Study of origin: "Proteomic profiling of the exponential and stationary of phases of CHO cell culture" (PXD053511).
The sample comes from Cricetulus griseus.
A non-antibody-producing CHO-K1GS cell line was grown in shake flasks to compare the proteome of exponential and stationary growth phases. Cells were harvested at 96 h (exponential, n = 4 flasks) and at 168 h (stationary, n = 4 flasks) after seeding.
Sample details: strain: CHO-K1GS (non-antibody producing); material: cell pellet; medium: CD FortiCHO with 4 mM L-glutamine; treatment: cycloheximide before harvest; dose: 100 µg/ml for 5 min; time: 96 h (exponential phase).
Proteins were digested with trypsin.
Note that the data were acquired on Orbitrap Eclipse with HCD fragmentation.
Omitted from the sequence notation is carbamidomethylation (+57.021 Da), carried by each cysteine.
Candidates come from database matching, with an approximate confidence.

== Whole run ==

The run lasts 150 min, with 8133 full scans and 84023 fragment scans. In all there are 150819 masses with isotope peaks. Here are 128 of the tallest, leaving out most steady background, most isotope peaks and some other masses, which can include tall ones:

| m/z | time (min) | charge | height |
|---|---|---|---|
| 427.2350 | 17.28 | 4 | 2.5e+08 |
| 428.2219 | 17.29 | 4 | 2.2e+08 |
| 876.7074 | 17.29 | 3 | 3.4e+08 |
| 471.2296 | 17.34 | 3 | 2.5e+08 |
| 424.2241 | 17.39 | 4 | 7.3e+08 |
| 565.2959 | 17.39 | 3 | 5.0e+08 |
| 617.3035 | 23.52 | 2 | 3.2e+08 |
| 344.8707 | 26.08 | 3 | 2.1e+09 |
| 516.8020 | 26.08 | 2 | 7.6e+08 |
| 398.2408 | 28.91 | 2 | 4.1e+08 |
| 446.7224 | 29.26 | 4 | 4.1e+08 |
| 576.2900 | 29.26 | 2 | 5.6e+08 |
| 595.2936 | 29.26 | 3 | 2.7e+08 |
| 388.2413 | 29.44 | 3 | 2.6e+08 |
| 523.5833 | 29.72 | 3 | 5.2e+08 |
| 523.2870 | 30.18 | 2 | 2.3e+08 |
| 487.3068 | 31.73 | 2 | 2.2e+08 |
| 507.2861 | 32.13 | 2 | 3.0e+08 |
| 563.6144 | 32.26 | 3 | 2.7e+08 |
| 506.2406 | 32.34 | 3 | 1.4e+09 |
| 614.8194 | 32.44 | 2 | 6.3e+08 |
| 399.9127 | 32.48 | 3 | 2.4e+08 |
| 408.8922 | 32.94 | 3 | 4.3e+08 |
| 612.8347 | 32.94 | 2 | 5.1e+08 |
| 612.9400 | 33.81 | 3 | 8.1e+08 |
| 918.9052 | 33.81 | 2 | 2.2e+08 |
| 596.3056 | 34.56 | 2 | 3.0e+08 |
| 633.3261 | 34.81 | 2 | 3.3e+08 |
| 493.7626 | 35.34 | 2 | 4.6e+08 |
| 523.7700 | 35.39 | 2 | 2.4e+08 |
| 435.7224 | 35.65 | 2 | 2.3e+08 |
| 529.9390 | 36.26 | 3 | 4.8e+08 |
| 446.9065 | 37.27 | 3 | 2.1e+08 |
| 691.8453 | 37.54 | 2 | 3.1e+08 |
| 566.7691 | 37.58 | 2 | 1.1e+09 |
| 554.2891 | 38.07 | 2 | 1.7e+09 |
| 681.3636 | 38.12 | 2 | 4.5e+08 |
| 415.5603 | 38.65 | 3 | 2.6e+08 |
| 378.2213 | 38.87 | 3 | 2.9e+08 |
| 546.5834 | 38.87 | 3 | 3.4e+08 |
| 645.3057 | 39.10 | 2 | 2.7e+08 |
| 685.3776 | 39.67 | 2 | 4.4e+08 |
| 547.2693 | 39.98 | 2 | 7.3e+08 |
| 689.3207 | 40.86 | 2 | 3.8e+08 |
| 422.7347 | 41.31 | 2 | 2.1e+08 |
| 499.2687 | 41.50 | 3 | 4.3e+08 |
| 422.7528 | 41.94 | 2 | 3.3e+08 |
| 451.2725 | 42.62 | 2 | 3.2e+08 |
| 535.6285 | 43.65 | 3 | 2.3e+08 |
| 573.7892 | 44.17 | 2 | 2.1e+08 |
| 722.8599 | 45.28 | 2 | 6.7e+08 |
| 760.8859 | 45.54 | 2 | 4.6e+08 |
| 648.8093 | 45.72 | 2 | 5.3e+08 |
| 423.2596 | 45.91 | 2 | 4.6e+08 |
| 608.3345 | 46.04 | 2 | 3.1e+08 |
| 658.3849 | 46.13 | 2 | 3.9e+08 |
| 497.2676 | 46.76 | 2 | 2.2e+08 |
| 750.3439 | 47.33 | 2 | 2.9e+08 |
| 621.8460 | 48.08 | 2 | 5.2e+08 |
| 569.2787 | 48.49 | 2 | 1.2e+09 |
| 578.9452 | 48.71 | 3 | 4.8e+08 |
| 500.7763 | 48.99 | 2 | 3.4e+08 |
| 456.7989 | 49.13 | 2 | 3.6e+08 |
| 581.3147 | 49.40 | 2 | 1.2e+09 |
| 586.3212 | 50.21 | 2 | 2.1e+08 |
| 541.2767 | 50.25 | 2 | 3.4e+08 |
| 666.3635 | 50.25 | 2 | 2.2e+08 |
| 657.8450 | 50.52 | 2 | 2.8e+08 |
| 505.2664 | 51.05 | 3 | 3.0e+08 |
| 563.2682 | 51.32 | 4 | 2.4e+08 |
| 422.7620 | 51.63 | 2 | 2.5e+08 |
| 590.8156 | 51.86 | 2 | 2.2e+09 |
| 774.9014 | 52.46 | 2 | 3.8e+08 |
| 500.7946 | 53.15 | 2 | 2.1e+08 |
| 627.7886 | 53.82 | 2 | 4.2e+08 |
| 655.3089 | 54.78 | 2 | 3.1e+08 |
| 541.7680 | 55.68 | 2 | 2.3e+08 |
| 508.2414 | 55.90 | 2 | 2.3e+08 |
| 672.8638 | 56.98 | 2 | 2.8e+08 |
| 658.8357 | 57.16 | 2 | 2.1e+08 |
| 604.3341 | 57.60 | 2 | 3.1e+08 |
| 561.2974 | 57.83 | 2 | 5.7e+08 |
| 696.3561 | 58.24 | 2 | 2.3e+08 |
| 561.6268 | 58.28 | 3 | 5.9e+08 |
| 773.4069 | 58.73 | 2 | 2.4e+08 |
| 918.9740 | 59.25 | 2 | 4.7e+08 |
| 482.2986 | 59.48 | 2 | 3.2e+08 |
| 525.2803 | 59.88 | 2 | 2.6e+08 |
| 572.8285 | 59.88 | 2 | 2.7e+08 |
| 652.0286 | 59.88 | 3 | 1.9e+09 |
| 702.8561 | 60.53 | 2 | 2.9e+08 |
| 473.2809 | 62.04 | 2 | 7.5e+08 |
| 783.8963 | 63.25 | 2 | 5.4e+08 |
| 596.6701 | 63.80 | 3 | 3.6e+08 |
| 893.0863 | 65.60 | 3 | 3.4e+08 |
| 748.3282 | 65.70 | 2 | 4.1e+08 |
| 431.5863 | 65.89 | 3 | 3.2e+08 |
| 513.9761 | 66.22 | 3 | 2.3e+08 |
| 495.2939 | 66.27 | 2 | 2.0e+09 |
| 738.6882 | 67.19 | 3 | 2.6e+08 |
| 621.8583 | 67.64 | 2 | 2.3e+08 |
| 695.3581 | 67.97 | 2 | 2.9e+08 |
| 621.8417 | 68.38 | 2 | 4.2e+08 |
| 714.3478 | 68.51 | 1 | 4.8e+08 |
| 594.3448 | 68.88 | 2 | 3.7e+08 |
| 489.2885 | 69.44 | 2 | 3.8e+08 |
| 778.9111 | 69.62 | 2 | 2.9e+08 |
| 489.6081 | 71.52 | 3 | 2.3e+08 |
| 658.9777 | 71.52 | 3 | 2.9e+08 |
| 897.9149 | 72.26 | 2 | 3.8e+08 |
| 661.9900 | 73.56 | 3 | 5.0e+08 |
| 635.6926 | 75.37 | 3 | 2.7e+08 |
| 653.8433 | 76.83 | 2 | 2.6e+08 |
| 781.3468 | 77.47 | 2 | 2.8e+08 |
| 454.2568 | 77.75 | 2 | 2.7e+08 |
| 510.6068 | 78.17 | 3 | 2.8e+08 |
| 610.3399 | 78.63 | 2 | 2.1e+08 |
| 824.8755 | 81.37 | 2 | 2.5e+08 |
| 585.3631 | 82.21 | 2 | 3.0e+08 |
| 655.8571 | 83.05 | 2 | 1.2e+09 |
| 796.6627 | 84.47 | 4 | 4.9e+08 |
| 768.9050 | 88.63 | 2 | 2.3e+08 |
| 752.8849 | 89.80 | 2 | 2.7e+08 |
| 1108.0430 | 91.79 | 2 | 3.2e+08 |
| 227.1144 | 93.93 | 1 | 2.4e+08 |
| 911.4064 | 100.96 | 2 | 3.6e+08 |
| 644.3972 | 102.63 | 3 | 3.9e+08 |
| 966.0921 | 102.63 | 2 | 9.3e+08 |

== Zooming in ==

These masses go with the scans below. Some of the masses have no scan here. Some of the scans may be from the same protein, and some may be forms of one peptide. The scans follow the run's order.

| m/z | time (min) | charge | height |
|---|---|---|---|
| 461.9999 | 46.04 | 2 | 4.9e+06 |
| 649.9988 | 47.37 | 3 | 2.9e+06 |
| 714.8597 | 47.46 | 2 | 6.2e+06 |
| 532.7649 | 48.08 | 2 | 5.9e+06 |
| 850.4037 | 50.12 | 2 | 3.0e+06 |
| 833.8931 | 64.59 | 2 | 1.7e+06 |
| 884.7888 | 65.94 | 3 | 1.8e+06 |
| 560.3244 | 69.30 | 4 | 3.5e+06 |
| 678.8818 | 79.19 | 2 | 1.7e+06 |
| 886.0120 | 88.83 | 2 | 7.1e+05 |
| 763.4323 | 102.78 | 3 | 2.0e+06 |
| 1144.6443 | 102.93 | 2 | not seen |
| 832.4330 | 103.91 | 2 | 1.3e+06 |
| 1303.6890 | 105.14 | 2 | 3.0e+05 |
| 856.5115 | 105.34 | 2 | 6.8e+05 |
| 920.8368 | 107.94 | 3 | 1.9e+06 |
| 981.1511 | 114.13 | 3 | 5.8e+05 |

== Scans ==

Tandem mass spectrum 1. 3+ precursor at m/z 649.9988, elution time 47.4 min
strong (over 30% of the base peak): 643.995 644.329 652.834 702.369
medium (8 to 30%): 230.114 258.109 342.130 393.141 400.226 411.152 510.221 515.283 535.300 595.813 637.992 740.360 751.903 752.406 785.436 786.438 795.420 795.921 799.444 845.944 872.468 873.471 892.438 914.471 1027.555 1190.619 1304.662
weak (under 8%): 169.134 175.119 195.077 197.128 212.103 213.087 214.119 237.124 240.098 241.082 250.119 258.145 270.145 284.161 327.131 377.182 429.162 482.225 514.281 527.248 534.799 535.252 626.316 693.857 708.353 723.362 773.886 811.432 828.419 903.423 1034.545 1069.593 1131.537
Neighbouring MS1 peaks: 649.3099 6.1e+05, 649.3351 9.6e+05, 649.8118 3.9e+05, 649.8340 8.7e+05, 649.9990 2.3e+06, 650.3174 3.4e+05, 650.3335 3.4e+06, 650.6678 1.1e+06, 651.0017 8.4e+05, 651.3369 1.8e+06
Assigned peaks:
- y5, 515.283
- y5^2, 258.145
- y7 +QR, 799.444
- y7^2, 400.226
- y8 +D, 914.471
- y9 +I, 1027.555
- y9^2, 514.281
- y10 +Y, 1190.619
- y10^2, 595.813
- y11 +N, 1304.662
- y11^2, 652.834
- y12^2 +V, 702.369
- y13^2 +V, 751.903
- y14^2 +S, 795.420
- y15^2 +T, 845.944
- b2 +QE, 258.109
- b6, 644.329
- y12-17^2, 693.857
- b2-18, 240.098
- b2-17, 241.082
- b3-17, 342.130
- b4-17, 429.162
- b5-18, 527.248
- b6-18, 626.316
- b7-18, 740.360
- b8-18, 903.423
- b10-18, 1131.537
- b12-18^2, 708.353
- b16-18^2, 892.438
- a2, 230.114
- p-18^3, 643.995
- internal VN, 214.119
- internal VNY, 377.182
- y13^2 iso1, 752.406
- y14^2 iso1, 795.921
Possible sequences: {"QETSVVNYIDQRPAAEK": 0.99}

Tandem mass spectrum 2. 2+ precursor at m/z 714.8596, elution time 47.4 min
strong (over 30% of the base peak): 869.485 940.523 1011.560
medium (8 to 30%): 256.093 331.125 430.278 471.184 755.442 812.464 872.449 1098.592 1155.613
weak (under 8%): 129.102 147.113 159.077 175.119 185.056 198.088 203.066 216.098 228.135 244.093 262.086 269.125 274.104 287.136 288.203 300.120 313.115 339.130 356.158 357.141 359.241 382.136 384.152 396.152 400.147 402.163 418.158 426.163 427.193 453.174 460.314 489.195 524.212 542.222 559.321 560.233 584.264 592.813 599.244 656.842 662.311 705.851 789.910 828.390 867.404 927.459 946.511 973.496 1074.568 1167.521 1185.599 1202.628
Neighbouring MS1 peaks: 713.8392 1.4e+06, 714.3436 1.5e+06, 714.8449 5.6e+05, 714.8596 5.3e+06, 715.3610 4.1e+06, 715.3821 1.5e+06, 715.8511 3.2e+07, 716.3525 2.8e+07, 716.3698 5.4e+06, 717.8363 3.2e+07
Assigned peaks:
- y1 +R, 175.119
- y2 +I, 288.203
- y3 +A, 359.241
- y4 +A, 430.278
- y5 +E, 559.321
- y7 +PV, 755.442
- y8 +G, 812.464
- y9 +G, 869.485
- y10 +A, 940.523
- y11 +A, 1011.560
- y12 +S, 1098.592
- y13 +G, 1155.613
- b2 +DS, 203.066
- b3 +A, 274.104
- b4 +G, 331.125
- b5 +S, 418.158
- b6 +A, 489.195
- b7 +A, 560.233
- b2-18, 185.056
- b3-18, 256.093
- b4-18, 313.115
- b5-18, 400.147
- b6-18, 471.184
- b7-18, 542.222
- b8-18, 599.244
- p-18^2, 705.851
- internal SA, 159.077
- internal SAG-18, 198.088
- internal SAG, 216.098
- internal AGSA, 287.136
Possible sequences: {"DSAGSAAGGPVEAAIR": 0.99}

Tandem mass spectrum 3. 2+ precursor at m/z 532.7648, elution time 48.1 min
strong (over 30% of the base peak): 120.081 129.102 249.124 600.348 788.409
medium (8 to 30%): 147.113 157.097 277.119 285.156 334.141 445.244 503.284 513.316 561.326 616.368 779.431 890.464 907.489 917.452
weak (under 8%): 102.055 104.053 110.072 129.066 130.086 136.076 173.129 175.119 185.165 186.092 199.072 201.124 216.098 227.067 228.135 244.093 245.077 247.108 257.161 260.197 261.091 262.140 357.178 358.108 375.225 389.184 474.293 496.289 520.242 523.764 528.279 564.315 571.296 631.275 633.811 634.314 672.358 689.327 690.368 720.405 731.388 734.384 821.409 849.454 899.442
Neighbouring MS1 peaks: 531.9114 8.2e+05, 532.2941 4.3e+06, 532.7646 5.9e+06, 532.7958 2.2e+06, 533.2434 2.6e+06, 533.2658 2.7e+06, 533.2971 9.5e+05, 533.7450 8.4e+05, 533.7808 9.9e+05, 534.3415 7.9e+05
Assigned peaks:
- y1 +R, 175.119
- y4 +PLQ, 513.316
- y4^2, 257.161
- y5 +S, 600.348
- y6 +M, 731.388
- y7 +G, 788.409
- y8 +E, 917.452
- b2 +FE, 277.119
- b3 +G, 334.141
- y4-17, 496.289
- y8-18, 899.442
- a2, 249.124
- p-18^2, 523.764
- imm. E, 102.055
- imm. M, 104.053
- imm. F, 120.081
Possible sequences: {"FEGMSPLQR": 0.99}
Probable second peptide in the scan: GVQYLNEIK, charge 2, m/z 532.29; its peaks: y1 147.113, b2 157.097, y2 260.197, b3 285.156, y4 503.284, y5 616.368, y6 779.431, y7 907.489

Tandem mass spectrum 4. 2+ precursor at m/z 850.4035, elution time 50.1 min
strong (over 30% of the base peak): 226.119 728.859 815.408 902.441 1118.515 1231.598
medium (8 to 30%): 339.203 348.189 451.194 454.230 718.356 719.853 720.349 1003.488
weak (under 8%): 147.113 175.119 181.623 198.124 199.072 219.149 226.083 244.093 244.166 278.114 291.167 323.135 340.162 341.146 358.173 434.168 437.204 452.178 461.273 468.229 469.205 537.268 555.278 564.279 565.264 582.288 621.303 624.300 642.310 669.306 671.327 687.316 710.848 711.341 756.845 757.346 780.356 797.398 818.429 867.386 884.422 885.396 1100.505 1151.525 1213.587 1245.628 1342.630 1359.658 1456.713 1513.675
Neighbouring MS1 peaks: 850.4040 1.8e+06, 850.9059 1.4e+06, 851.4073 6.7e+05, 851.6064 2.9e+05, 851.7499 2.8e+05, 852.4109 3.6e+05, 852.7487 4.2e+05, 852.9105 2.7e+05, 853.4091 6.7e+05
Assigned peaks:
- y1 +K, 147.113
- y3 +GS, 291.167
- y4 +G, 348.189
- y5 +L, 461.273
- y6 +C, 621.303
- y7 +P, 718.356
- y8 +P, 815.408
- y9 +S, 902.441
- y10 +T, 1003.488
- y11 +D, 1118.515
- y12 +L, 1231.598
- y13 +Q, 1359.658
- y14 +P, 1456.713
- y14^2, 728.859
- b2 +EN, 244.093
- b3 +P, 341.146
- b4 +Q, 469.205
- b5 +L, 582.288
- b8 +DTS, 885.396
- y8-18, 797.398
- y9-18, 884.422
- y11-18, 1100.505
- y12-18, 1213.587
- y13-17, 1342.630
- y13-18^2, 671.327
- y14-18^2, 719.853
- y14-17^2, 720.349
- b2-18, 226.083
- b3-18, 323.135
- b4-18, 451.194
- b4-17, 452.178
- b5-18, 564.279
- b5-17, 565.264
- b7-18, 780.356
- b8-18, 867.386
- internal PQ-28, 198.124
- internal PQ, 226.119
- internal PQL, 339.203
- internal NPQ, 340.162
- internal PQLD, 454.230
- internal PPCL, 468.229
- internal PQLDT, 555.278
- internal PQLDTS, 642.310
Possible sequences: {"ENPQLDTSPPCLGGSK": 0.99}

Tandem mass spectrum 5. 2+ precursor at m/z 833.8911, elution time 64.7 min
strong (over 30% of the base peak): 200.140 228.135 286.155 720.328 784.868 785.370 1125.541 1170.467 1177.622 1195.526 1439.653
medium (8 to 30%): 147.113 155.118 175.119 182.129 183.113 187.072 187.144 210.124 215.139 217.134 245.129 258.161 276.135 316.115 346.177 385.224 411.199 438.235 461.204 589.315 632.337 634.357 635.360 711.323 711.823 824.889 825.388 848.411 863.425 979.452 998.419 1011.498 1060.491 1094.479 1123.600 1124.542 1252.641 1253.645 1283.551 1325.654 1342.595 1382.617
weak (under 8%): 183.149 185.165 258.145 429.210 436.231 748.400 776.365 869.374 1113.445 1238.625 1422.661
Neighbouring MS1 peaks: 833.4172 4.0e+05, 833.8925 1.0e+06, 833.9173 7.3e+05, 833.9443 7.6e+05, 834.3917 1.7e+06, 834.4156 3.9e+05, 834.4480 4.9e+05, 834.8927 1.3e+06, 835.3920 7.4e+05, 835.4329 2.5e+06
Assigned peaks:
- y1 +R, 175.119
- y5, 632.337
- y7 +SE, 848.411
- y8 +M, 979.452
- y9 +D, 1094.479
- y10 +T, 1195.526
- y11 +F, 1342.595
- y12 +P, 1439.653
- y12^2, 720.328
- b2 +QV, 228.135
- y12-18^2, 711.323
- b2-18, 210.124
- a2, 200.140
- p-18^2, 824.889
- internal IT-28, 187.144
- internal IT, 215.139
- internal PF-28, 217.134
- internal PF, 245.129
- internal PFT, 346.177
- internal PFTD, 461.204
- y12-18^2 iso1, 711.823
- p-18^2 iso1, 825.388
Possible sequences: {"QVPFTDMSEENITR": 0.99}
Probable second peptide in the scan: NINSINFDNPVYQK, charge 2, m/z 833.42; its peaks: y1 147.113, b4 429.210, y3 438.235, y5 634.357, y6 748.400, y7 863.425, y9 1124.542

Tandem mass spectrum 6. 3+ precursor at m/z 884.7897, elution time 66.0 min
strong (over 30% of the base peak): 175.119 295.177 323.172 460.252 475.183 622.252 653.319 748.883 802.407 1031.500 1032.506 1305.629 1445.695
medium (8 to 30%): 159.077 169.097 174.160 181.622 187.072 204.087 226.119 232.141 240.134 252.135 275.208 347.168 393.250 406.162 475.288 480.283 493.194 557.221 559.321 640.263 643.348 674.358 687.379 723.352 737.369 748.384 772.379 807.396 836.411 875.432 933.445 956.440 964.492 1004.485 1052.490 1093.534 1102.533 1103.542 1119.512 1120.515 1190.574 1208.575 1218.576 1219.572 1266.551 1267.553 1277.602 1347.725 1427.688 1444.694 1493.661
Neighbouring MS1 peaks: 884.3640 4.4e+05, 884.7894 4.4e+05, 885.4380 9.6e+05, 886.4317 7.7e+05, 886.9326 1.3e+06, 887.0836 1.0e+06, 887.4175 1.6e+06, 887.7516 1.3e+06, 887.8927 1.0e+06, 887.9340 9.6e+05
Assigned peaks:
- y1 +R, 175.119
- y10, 1052.490
- y12 +GV, 1208.575
- y13 +P, 1305.629
- y13^2, 653.319
- b13, 1347.725
- y12-18, 1190.574
- b2-18, 226.119
Possible sequences: {"DKEPVQVQGPGVLPGVDSESASSTIR": 0.60}
Probable second peptide in the scan: DAEDAM(+15.99)DAMDGAVLDGR, charge 2, m/z 884.36; its peaks: b2 187.072, y2 232.141, y3 347.168, y4 460.252, y5 559.321, y7 687.379, y8 802.407, y9 933.445, y10 1004.485, y11 1119.512, y12 1266.551

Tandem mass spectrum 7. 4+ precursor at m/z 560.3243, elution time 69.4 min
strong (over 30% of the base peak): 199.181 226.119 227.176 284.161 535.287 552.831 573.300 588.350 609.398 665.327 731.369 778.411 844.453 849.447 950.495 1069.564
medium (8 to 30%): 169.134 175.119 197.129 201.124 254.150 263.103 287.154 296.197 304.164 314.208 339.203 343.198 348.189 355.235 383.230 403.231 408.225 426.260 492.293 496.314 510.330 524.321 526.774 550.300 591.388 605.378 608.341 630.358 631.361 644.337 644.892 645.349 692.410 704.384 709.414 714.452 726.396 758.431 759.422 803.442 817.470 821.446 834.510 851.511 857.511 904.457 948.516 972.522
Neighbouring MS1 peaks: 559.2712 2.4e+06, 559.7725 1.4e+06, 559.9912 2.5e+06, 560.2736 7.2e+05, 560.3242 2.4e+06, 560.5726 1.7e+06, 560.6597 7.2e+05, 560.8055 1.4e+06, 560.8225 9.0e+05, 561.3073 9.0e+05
Assigned peaks:
- y7, 714.452
- y8 +H, 851.511
- y8^2, 426.260
- y10^2 +PV, 524.321
- y11^2 +G, 552.831
- y12^2 +A, 588.350
- y13^2 +L, 644.892
- y14^2 +E, 709.414
- y19^3, 630.358
- b5, 492.293
- b6 +L, 605.378
- b7 +S, 692.410
- b8 +E, 821.446
- b9 +E, 950.495
- y2-17, 201.124
- b8-18, 803.442
- internal AGP, 226.119
- internal GPV, 254.150
- internal LAGP, 339.203
- internal AALS, 343.198
Possible sequences: {"LVHAALSEELAGPVHALAIQAK": 0.99}
Probable second peptide in the scan: LLSPVVPQISAPQSNK, charge 3, m/z 559.99; its peaks: b2 227.176, b3 314.208, y3 348.189, b5 510.330, y5 573.300, b6 609.398, y6 644.337, y7 731.369, b8 834.510, y8 844.453, y10 1069.564

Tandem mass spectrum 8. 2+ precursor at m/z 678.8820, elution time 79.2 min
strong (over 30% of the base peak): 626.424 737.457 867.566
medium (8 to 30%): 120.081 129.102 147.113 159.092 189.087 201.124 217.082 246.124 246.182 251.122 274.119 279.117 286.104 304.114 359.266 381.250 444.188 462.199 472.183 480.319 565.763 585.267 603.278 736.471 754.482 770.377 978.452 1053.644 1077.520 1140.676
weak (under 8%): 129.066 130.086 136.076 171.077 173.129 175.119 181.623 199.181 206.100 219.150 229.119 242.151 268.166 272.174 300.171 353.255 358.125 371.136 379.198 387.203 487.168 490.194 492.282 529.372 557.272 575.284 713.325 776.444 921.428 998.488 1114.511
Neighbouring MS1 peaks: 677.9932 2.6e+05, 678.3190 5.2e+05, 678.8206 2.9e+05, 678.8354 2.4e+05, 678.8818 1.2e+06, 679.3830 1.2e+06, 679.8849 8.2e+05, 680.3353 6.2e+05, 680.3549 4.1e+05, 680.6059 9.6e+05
Assigned peaks:
- y1 +K, 147.113
- y2 +V, 246.182
- y3 +I, 359.266
- y5 +GI, 529.372
- y6 +P, 626.424
- y7 +Q, 754.482
- y8 +L, 867.566
- y9 +W, 1053.644
- y10 +S, 1140.676
- b2 +TD, 217.082
- b3 +S, 304.114
- b4 +W, 490.194
- b5 +L, 603.278
- b9, 998.488
- y1-18, 129.102
- y1-17, 130.086
- y7-17, 737.457
- b3-18, 286.104
- b4-18, 472.183
- b5-18, 585.267
- b6-18, 713.325
- a2, 189.087
- a4, 462.199
- a5, 575.284
- internal LQ, 242.151
- internal SW-28, 246.124
- internal PGI, 268.166
- internal WL-28, 272.174
- internal SW, 274.119
- internal WL, 300.171
- internal PGII, 381.250
- internal SWL, 387.203
- internal PGIIV, 480.319
- imm. W, 159.092
Possible sequences: {"TDSWLQPGIIVK": 0.99}

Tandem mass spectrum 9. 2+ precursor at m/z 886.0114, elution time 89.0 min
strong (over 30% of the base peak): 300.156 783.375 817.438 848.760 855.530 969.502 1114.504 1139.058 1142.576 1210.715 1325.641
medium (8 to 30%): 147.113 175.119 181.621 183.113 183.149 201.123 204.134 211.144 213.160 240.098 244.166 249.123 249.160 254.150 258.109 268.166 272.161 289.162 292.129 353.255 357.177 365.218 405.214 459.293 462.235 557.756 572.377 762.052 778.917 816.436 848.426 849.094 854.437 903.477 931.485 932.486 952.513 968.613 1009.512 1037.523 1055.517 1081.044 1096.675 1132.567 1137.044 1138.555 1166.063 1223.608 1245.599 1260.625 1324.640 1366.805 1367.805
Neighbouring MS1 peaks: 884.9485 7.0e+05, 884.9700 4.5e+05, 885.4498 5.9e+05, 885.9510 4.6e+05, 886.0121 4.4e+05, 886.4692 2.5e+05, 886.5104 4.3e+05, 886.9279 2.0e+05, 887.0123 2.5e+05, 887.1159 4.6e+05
Assigned peaks:
- y1 +K, 147.113
- y4 +QAL, 459.293
- y5 +I, 572.377
- y8 +PSV, 855.530
- y9 +L, 968.613
- y10 +Q, 1096.675
- y11 +N, 1210.715
- y13 +GV, 1366.805
- b3 +LYQ, 405.214
- b4 +G, 462.235
- a2, 249.160
- y13 iso1, 1367.805
Possible sequences: {"LYQGVNQLPSVIQALK": 0.99}

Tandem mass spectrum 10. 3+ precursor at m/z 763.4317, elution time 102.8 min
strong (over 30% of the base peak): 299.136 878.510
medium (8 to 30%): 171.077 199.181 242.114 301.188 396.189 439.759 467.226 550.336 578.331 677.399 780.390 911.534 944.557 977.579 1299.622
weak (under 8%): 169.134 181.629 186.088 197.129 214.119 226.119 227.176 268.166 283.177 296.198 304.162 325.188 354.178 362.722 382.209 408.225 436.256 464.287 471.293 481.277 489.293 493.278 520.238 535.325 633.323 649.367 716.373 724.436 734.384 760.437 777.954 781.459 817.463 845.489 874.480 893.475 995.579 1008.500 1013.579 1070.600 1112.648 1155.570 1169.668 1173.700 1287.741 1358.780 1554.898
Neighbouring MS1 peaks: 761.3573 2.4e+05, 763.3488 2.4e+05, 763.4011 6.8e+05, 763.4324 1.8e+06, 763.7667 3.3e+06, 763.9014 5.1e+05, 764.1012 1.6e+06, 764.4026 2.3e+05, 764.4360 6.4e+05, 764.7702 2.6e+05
Assigned peaks:
- y3 +PGK, 301.188
- y5 +GL, 471.293
- y8 +PGV, 724.436
- y8^2, 362.722
- y9 +G, 781.459
- y10 +P, 878.510
- y10^2, 439.759
- y11 +V, 977.579
- y11^2, 489.293
- y13 +PV, 1173.700
- y15 +GG, 1287.741
- y16 +A, 1358.780
- y18 +PV, 1554.898
- y18^2, 777.954
- y21^2 +PGL, 911.534
- y23^2 +PA, 995.579
- b2 +(+42.01)-AG, 171.077
- b3 +A, 242.114
- b4 +G, 299.136
- b5 +P, 396.189
- b6 +A, 467.226
- b9 +PGL, 734.384
- y3-18, 283.177
- b9-18, 716.373
- a3, 214.119
- internal PV-28, 169.134
- internal GAG, 186.088
- internal PV, 197.129
- internal AGP, 226.119
- internal PGL, 268.166
- internal PVV, 296.198
- internal PVAG, 325.188
- internal PVAGG, 382.209
- internal PGPGV, 408.225
- internal PAPGL, 436.256
- internal PGLPV, 464.287
- internal PGLPVA, 535.325
Possible sequences: {"(+42.01)-AGAGPAPGLPVAGGPVVPGPGVGLPGK": 0.99}
Probable second peptide in the scan: LLGSFDIFITDER, charge 2, m/z 763.40; its peaks: b2 227.176, y2 304.162, y4 520.238, b6 633.323, y6 780.390, b8 893.475, y8 1008.500, y9 1155.570, y11 1299.622

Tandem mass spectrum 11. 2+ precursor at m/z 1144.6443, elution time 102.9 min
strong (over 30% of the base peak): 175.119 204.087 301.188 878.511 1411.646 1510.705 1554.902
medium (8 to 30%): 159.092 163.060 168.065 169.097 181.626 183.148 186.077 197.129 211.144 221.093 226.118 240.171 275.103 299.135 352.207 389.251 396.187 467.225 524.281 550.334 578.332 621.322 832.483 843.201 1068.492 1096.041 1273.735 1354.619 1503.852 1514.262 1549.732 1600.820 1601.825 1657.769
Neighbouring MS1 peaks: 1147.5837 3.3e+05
Same neutral mass as scan 10, in a different charge state and at about the same time. Shared peaks include that scan's b4, b5, b6, y3, y10 and y18.
Assigned peaks:
- y3 +PGK, 301.188
- y10, 878.511
- y18, 1554.902
- b4, 299.135
- b5 +P, 396.187
- b6 +A, 467.225
- internal AGP, 226.118
Possible sequences: {"(+42.01)-AGAGPAPGLPVAGGPVVPGPGVGLPGK": 0.60}

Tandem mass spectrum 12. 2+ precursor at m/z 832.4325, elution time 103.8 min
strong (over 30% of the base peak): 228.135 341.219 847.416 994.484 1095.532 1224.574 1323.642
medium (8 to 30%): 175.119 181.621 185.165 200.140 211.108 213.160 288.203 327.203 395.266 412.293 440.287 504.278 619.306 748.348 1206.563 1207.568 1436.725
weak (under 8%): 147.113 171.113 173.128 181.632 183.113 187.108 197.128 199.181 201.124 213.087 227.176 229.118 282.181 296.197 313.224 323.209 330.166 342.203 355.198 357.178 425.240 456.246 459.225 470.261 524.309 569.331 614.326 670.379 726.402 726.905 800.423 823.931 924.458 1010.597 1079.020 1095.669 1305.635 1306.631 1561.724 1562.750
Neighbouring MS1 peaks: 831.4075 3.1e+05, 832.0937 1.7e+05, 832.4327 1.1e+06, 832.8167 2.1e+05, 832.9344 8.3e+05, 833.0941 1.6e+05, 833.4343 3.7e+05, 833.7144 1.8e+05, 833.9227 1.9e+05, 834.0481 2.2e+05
Assigned peaks:
- y1 +R, 175.119
- y2 +L, 288.203
- y4 +SE, 504.278
- y5 +D, 619.306
- y6 +E, 748.348
- y7 +V, 847.416
- y8 +F, 994.484
- y9 +T, 1095.532
- y10 +E, 1224.574
- y11 +V, 1323.642
- y12 +L, 1436.725
- b2 +LN, 228.135
- b3 +L, 341.219
- b4 +V, 440.287
- b5 +E, 569.331
- b6 +T, 670.379
- y10-18, 1206.563
- y11-18, 1305.635
- b2-17, 211.108
- b3-18, 323.209
- b7-17, 800.423
- a2, 200.140
- a3, 313.224
- a4, 412.293
- internal LV-28, 185.165
- internal VE-28, 201.124
- internal LV, 213.160
- internal VE, 229.118
- internal NLV, 327.203
- internal VET, 330.166
- internal LVE, 342.203
- internal NLVE, 456.246
- y10-18 iso1, 1207.568
- y11-18 iso1, 1306.631
Possible sequences: {"LNLVETFVEDSELR": 0.99}

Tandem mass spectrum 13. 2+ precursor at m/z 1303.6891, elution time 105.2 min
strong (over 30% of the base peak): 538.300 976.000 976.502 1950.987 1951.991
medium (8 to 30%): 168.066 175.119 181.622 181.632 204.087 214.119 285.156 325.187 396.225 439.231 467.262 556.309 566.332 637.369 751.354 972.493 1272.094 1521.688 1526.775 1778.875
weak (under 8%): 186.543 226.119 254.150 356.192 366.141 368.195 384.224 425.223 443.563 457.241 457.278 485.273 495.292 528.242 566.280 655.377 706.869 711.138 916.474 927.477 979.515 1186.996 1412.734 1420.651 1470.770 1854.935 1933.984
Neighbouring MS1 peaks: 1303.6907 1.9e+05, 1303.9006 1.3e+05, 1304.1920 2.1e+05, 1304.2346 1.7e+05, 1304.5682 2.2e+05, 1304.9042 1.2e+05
Assigned peaks:
- y1 +R, 175.119
- y10, 972.493
- y14, 1412.734
- y14^2, 706.869
- y16 +GG, 1526.775
- y19^2 +PMV, 927.477
- y20 +P, 1950.987
- y20^2, 976.000
- b3 +AAA, 214.119
- b4 +A, 285.156
- b5 +A, 356.192
- b6 +T, 457.241
- b7 +V, 556.309
- b8 +V, 655.377
- b6-18, 439.231
- b7-18, 538.300
- b8-18, 637.369
- internal GPA, 226.119
- internal VGP, 254.150
- internal VPPM, 425.223
- y20^2 iso1, 976.502
- y20 iso1, 1951.991
Possible sequences: {"AAAAATVVPPMVGGPPFVGPVGFGPADR with an M+1 precursor": 0.90}

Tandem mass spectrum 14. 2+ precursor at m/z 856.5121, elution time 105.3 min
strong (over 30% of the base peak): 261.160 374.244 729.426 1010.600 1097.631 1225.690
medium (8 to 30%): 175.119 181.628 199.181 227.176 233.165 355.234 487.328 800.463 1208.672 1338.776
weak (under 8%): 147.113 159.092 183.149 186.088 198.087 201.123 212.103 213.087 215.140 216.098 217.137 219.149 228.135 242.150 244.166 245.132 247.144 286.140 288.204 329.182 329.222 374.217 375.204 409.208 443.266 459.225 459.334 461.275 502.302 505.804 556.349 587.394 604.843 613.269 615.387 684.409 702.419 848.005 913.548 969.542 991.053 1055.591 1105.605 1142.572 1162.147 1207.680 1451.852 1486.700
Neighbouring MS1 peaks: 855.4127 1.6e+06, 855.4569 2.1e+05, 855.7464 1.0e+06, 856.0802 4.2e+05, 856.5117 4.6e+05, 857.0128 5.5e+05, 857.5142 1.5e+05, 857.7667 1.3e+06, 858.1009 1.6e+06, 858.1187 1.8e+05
Assigned peaks:
- y1 +R, 175.119
- y2 +L, 288.204
- y7, 729.426
- y8 +A, 800.463
- y9 +L, 913.548
- y10 +P, 1010.600
- y10^2, 505.804
- y11 +S, 1097.631
- y12 +Q, 1225.690
- y13 +L, 1338.776
- y14 +L, 1451.852
- b2 +LF, 261.160
- b3 +L, 374.244
- b4 +L, 487.328
- b5 +Q, 615.387
- b6 +S, 702.419
- y12-17, 1208.672
- b6-18, 684.409
- b12-17, 1207.680
- a2, 233.165
- a4, 459.334
- a5, 587.394
- internal QS-18, 198.087
- internal LL-28, 199.181
- internal LS, 201.123
- internal QS, 216.098
- internal LL, 227.176
- internal LQ, 242.150
- internal LQS, 329.182
- internal LLQ, 355.234
- internal FLLQ, 502.302
Possible sequences: {"LFLLQSPLAPSGLSLR": 0.99}

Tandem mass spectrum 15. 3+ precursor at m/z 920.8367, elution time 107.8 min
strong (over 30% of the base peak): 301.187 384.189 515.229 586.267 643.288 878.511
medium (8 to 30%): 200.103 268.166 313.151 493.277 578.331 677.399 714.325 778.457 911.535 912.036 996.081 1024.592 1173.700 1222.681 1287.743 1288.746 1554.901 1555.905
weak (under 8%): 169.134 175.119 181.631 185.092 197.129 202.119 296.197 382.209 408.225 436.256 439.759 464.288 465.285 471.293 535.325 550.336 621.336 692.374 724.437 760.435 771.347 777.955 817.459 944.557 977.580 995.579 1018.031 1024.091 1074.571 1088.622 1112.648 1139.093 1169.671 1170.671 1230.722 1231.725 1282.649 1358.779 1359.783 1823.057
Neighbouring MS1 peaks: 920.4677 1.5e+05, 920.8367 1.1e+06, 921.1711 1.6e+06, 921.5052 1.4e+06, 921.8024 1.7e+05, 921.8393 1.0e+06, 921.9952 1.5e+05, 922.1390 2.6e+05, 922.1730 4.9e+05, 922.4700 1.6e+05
Relative to scan 10, this peptide measures about 472.21 Da heavier. Shared peaks include scan 10's y11, y13, y15, y16, y18, y18^2, y21^2 and y23^2. Shifted by that mass: scan 10's b2 to 643.288 (b7 here), b3 to 714.325 (b8 here), b4 to 771.347 (b9 here).
Assigned peaks:
- y3 +PGK, 301.187
- y5 +GL, 471.293
- y8 +PGV, 724.437
- y10 +PG, 878.511
- y10^2, 439.759
- y11 +V, 977.580
- y13 +PV, 1173.700
- y14 +G, 1230.722
- y15 +G, 1287.743
- y16 +A, 1358.779
- y18 +PV, 1554.901
- y18^2, 777.955
- y21^2 +PGL, 911.535
- y23^2 +PA, 995.579
- y24^2 +G, 1024.091
- b2 +(+42.01)-AA, 185.092
- b3 +Q, 313.151
- b4 +A, 384.189
- b5 +M, 515.229
- b6 +A, 586.267
- b7 +G, 643.288
- b8 +A, 714.325
- b9 +G, 771.347
- internal PV-28, 169.134
- internal PV, 197.129
- internal AQ, 200.103
- internal PGL, 268.166
- internal PVV, 296.197
- internal PVAGG, 382.209
- internal PGPGV, 408.225
- internal PAPGL, 436.256
- internal PGLPV, 464.288
- internal PGLPVA, 535.325
- y18^2 iso1, 778.457
- y21^2 iso1, 912.036
- y24^2 iso1, 1024.592
- y14 iso1, 1231.725
- y15 iso1, 1288.746
- y16 iso1, 1359.783
Possible sequences: {"(+42.01)-AAQAMAGAGPAPGLPVAGGPVVPGPGVGLPGK": 0.99}

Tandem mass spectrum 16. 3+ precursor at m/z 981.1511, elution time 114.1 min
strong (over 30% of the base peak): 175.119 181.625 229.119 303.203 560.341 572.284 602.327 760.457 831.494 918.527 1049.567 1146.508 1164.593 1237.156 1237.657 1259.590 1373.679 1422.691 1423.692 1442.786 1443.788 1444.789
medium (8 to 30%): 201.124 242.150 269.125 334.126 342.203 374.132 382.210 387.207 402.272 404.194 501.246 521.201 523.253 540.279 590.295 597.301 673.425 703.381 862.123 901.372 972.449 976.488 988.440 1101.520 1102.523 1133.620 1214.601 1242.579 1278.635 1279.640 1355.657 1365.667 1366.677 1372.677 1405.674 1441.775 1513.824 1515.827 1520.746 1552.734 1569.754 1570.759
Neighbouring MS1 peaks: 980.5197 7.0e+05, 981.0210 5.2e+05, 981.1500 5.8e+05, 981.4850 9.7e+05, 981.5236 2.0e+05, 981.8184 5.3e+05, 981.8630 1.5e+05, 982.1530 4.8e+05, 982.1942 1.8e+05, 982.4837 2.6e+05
Assigned peaks:
- y3 +GVK, 303.203
- y4 +V, 402.272
- y6 +GT, 560.341
- y7 +I, 673.425
- y8 +S, 760.457
- y9 +A, 831.494
- y10 +S, 918.527
- y11 +M, 1049.567
- y12 +D, 1164.593
- y13 +N, 1278.635
- y14 +S, 1365.667
- y15 +G, 1422.691
- y16 +F, 1569.754
- b6, 540.279
- b11, 1146.508
- b12 +I, 1259.590
- b13 +L, 1372.677
- y15-17, 1405.674
- y16-17, 1552.734
- b6-17, 523.253
- b13-17, 1355.657
- internal LS, 201.124
- internal DI, 229.119
- internal PGN, 269.125
- internal DIL, 342.203
- internal GSND, 374.132
- internal PGNL, 382.210
- internal PGNLSQ, 597.301
- y13 iso1, 1279.640
- y14 iso1, 1366.677
- b13 iso1, 1373.679
- y15 iso1, 1423.692
- y16 iso1, 1570.759
Possible sequences: {"ASPGNLSQFEDILFGSNDMSASIGTVGVK": 0.99}

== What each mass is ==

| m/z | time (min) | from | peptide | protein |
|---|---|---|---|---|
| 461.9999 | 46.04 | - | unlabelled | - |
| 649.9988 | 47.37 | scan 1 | QETSVVNYIDQRPAAEK | Pacc1 |
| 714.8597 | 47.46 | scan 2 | DSAGSAAGGPVEAAIR | Bola1 |
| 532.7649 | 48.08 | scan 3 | FEGMSPLQR | Bola1 |
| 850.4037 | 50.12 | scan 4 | ENPQLDTSPPCLGGSK | Bola1 |
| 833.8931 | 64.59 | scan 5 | QVPFTDMSEENITR | Msh2 |
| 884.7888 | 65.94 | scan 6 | DKEPVQVQGPGVLPGVDSESASSTIR (uncertain) | Pacc1, if the peptide is right |
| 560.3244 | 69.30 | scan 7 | LVHAALSEELAGPVHALAIQAK | Bola1 |
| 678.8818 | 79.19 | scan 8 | TDSWLQPGIIVK | Kin |
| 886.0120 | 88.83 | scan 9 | LYQGVNQLPSVIQALK | Msh2 |
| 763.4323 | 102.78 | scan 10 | (+42.01)-AGAGPAPGLPVAGGPVVPGPGVGLPGK | RNA-binding protein 42 (A0A8C2MHS8) |
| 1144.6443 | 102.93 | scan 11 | (+42.01)-AGAGPAPGLPVAGGPVVPGPGVGLPGK (uncertain) | RNA-binding protein 42 (A0A8C2MHS8), if the peptide is right |
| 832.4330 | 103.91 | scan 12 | LNLVETFVEDSELR | Msh2 |
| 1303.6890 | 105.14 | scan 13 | AAAAATVVPPMVGGPPFVGPVGFGPADR with an M+1 precursor | RNA-binding protein 42 (A0A8C2MHS8) |
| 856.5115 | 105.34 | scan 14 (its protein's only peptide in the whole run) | LFLLQSPLAPSGLSLR | Rhbdd2 (rests on one peptide) |
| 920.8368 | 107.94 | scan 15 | (+42.01)-AAQAMAGAGPAPGLPVAGGPVVPGPGVGLPGK | RNA-binding protein 42 (A0A8C2MHS8) |
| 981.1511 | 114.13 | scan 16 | ASPGNLSQFEDILFGSNDMSASIGTVGVK | Msh2 |

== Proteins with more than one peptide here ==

- Scans 2, 3, 4 and 7: 4 peptides of BolA-like protein 1 (Bola1, A0A9J7H901). These scans cover residues 55-70, 110-118, 121-142 and 149-164 of its 170 residues.
- Scans 5, 9, 12 and 16: 4 peptides of DNA mismatch repair protein (Msh2, A0A8C2QPM9). These scans cover residues 123-151, 360-373, 407-422 and 894-907 of its 934 residues.
- Scans 10, 13 and 15: 3 peptides of RNA-binding protein 42 (A0A8C2MHS8). These scans cover residues 1-32 and 101-128 of its 478 residues. Scan 11 may belong here too.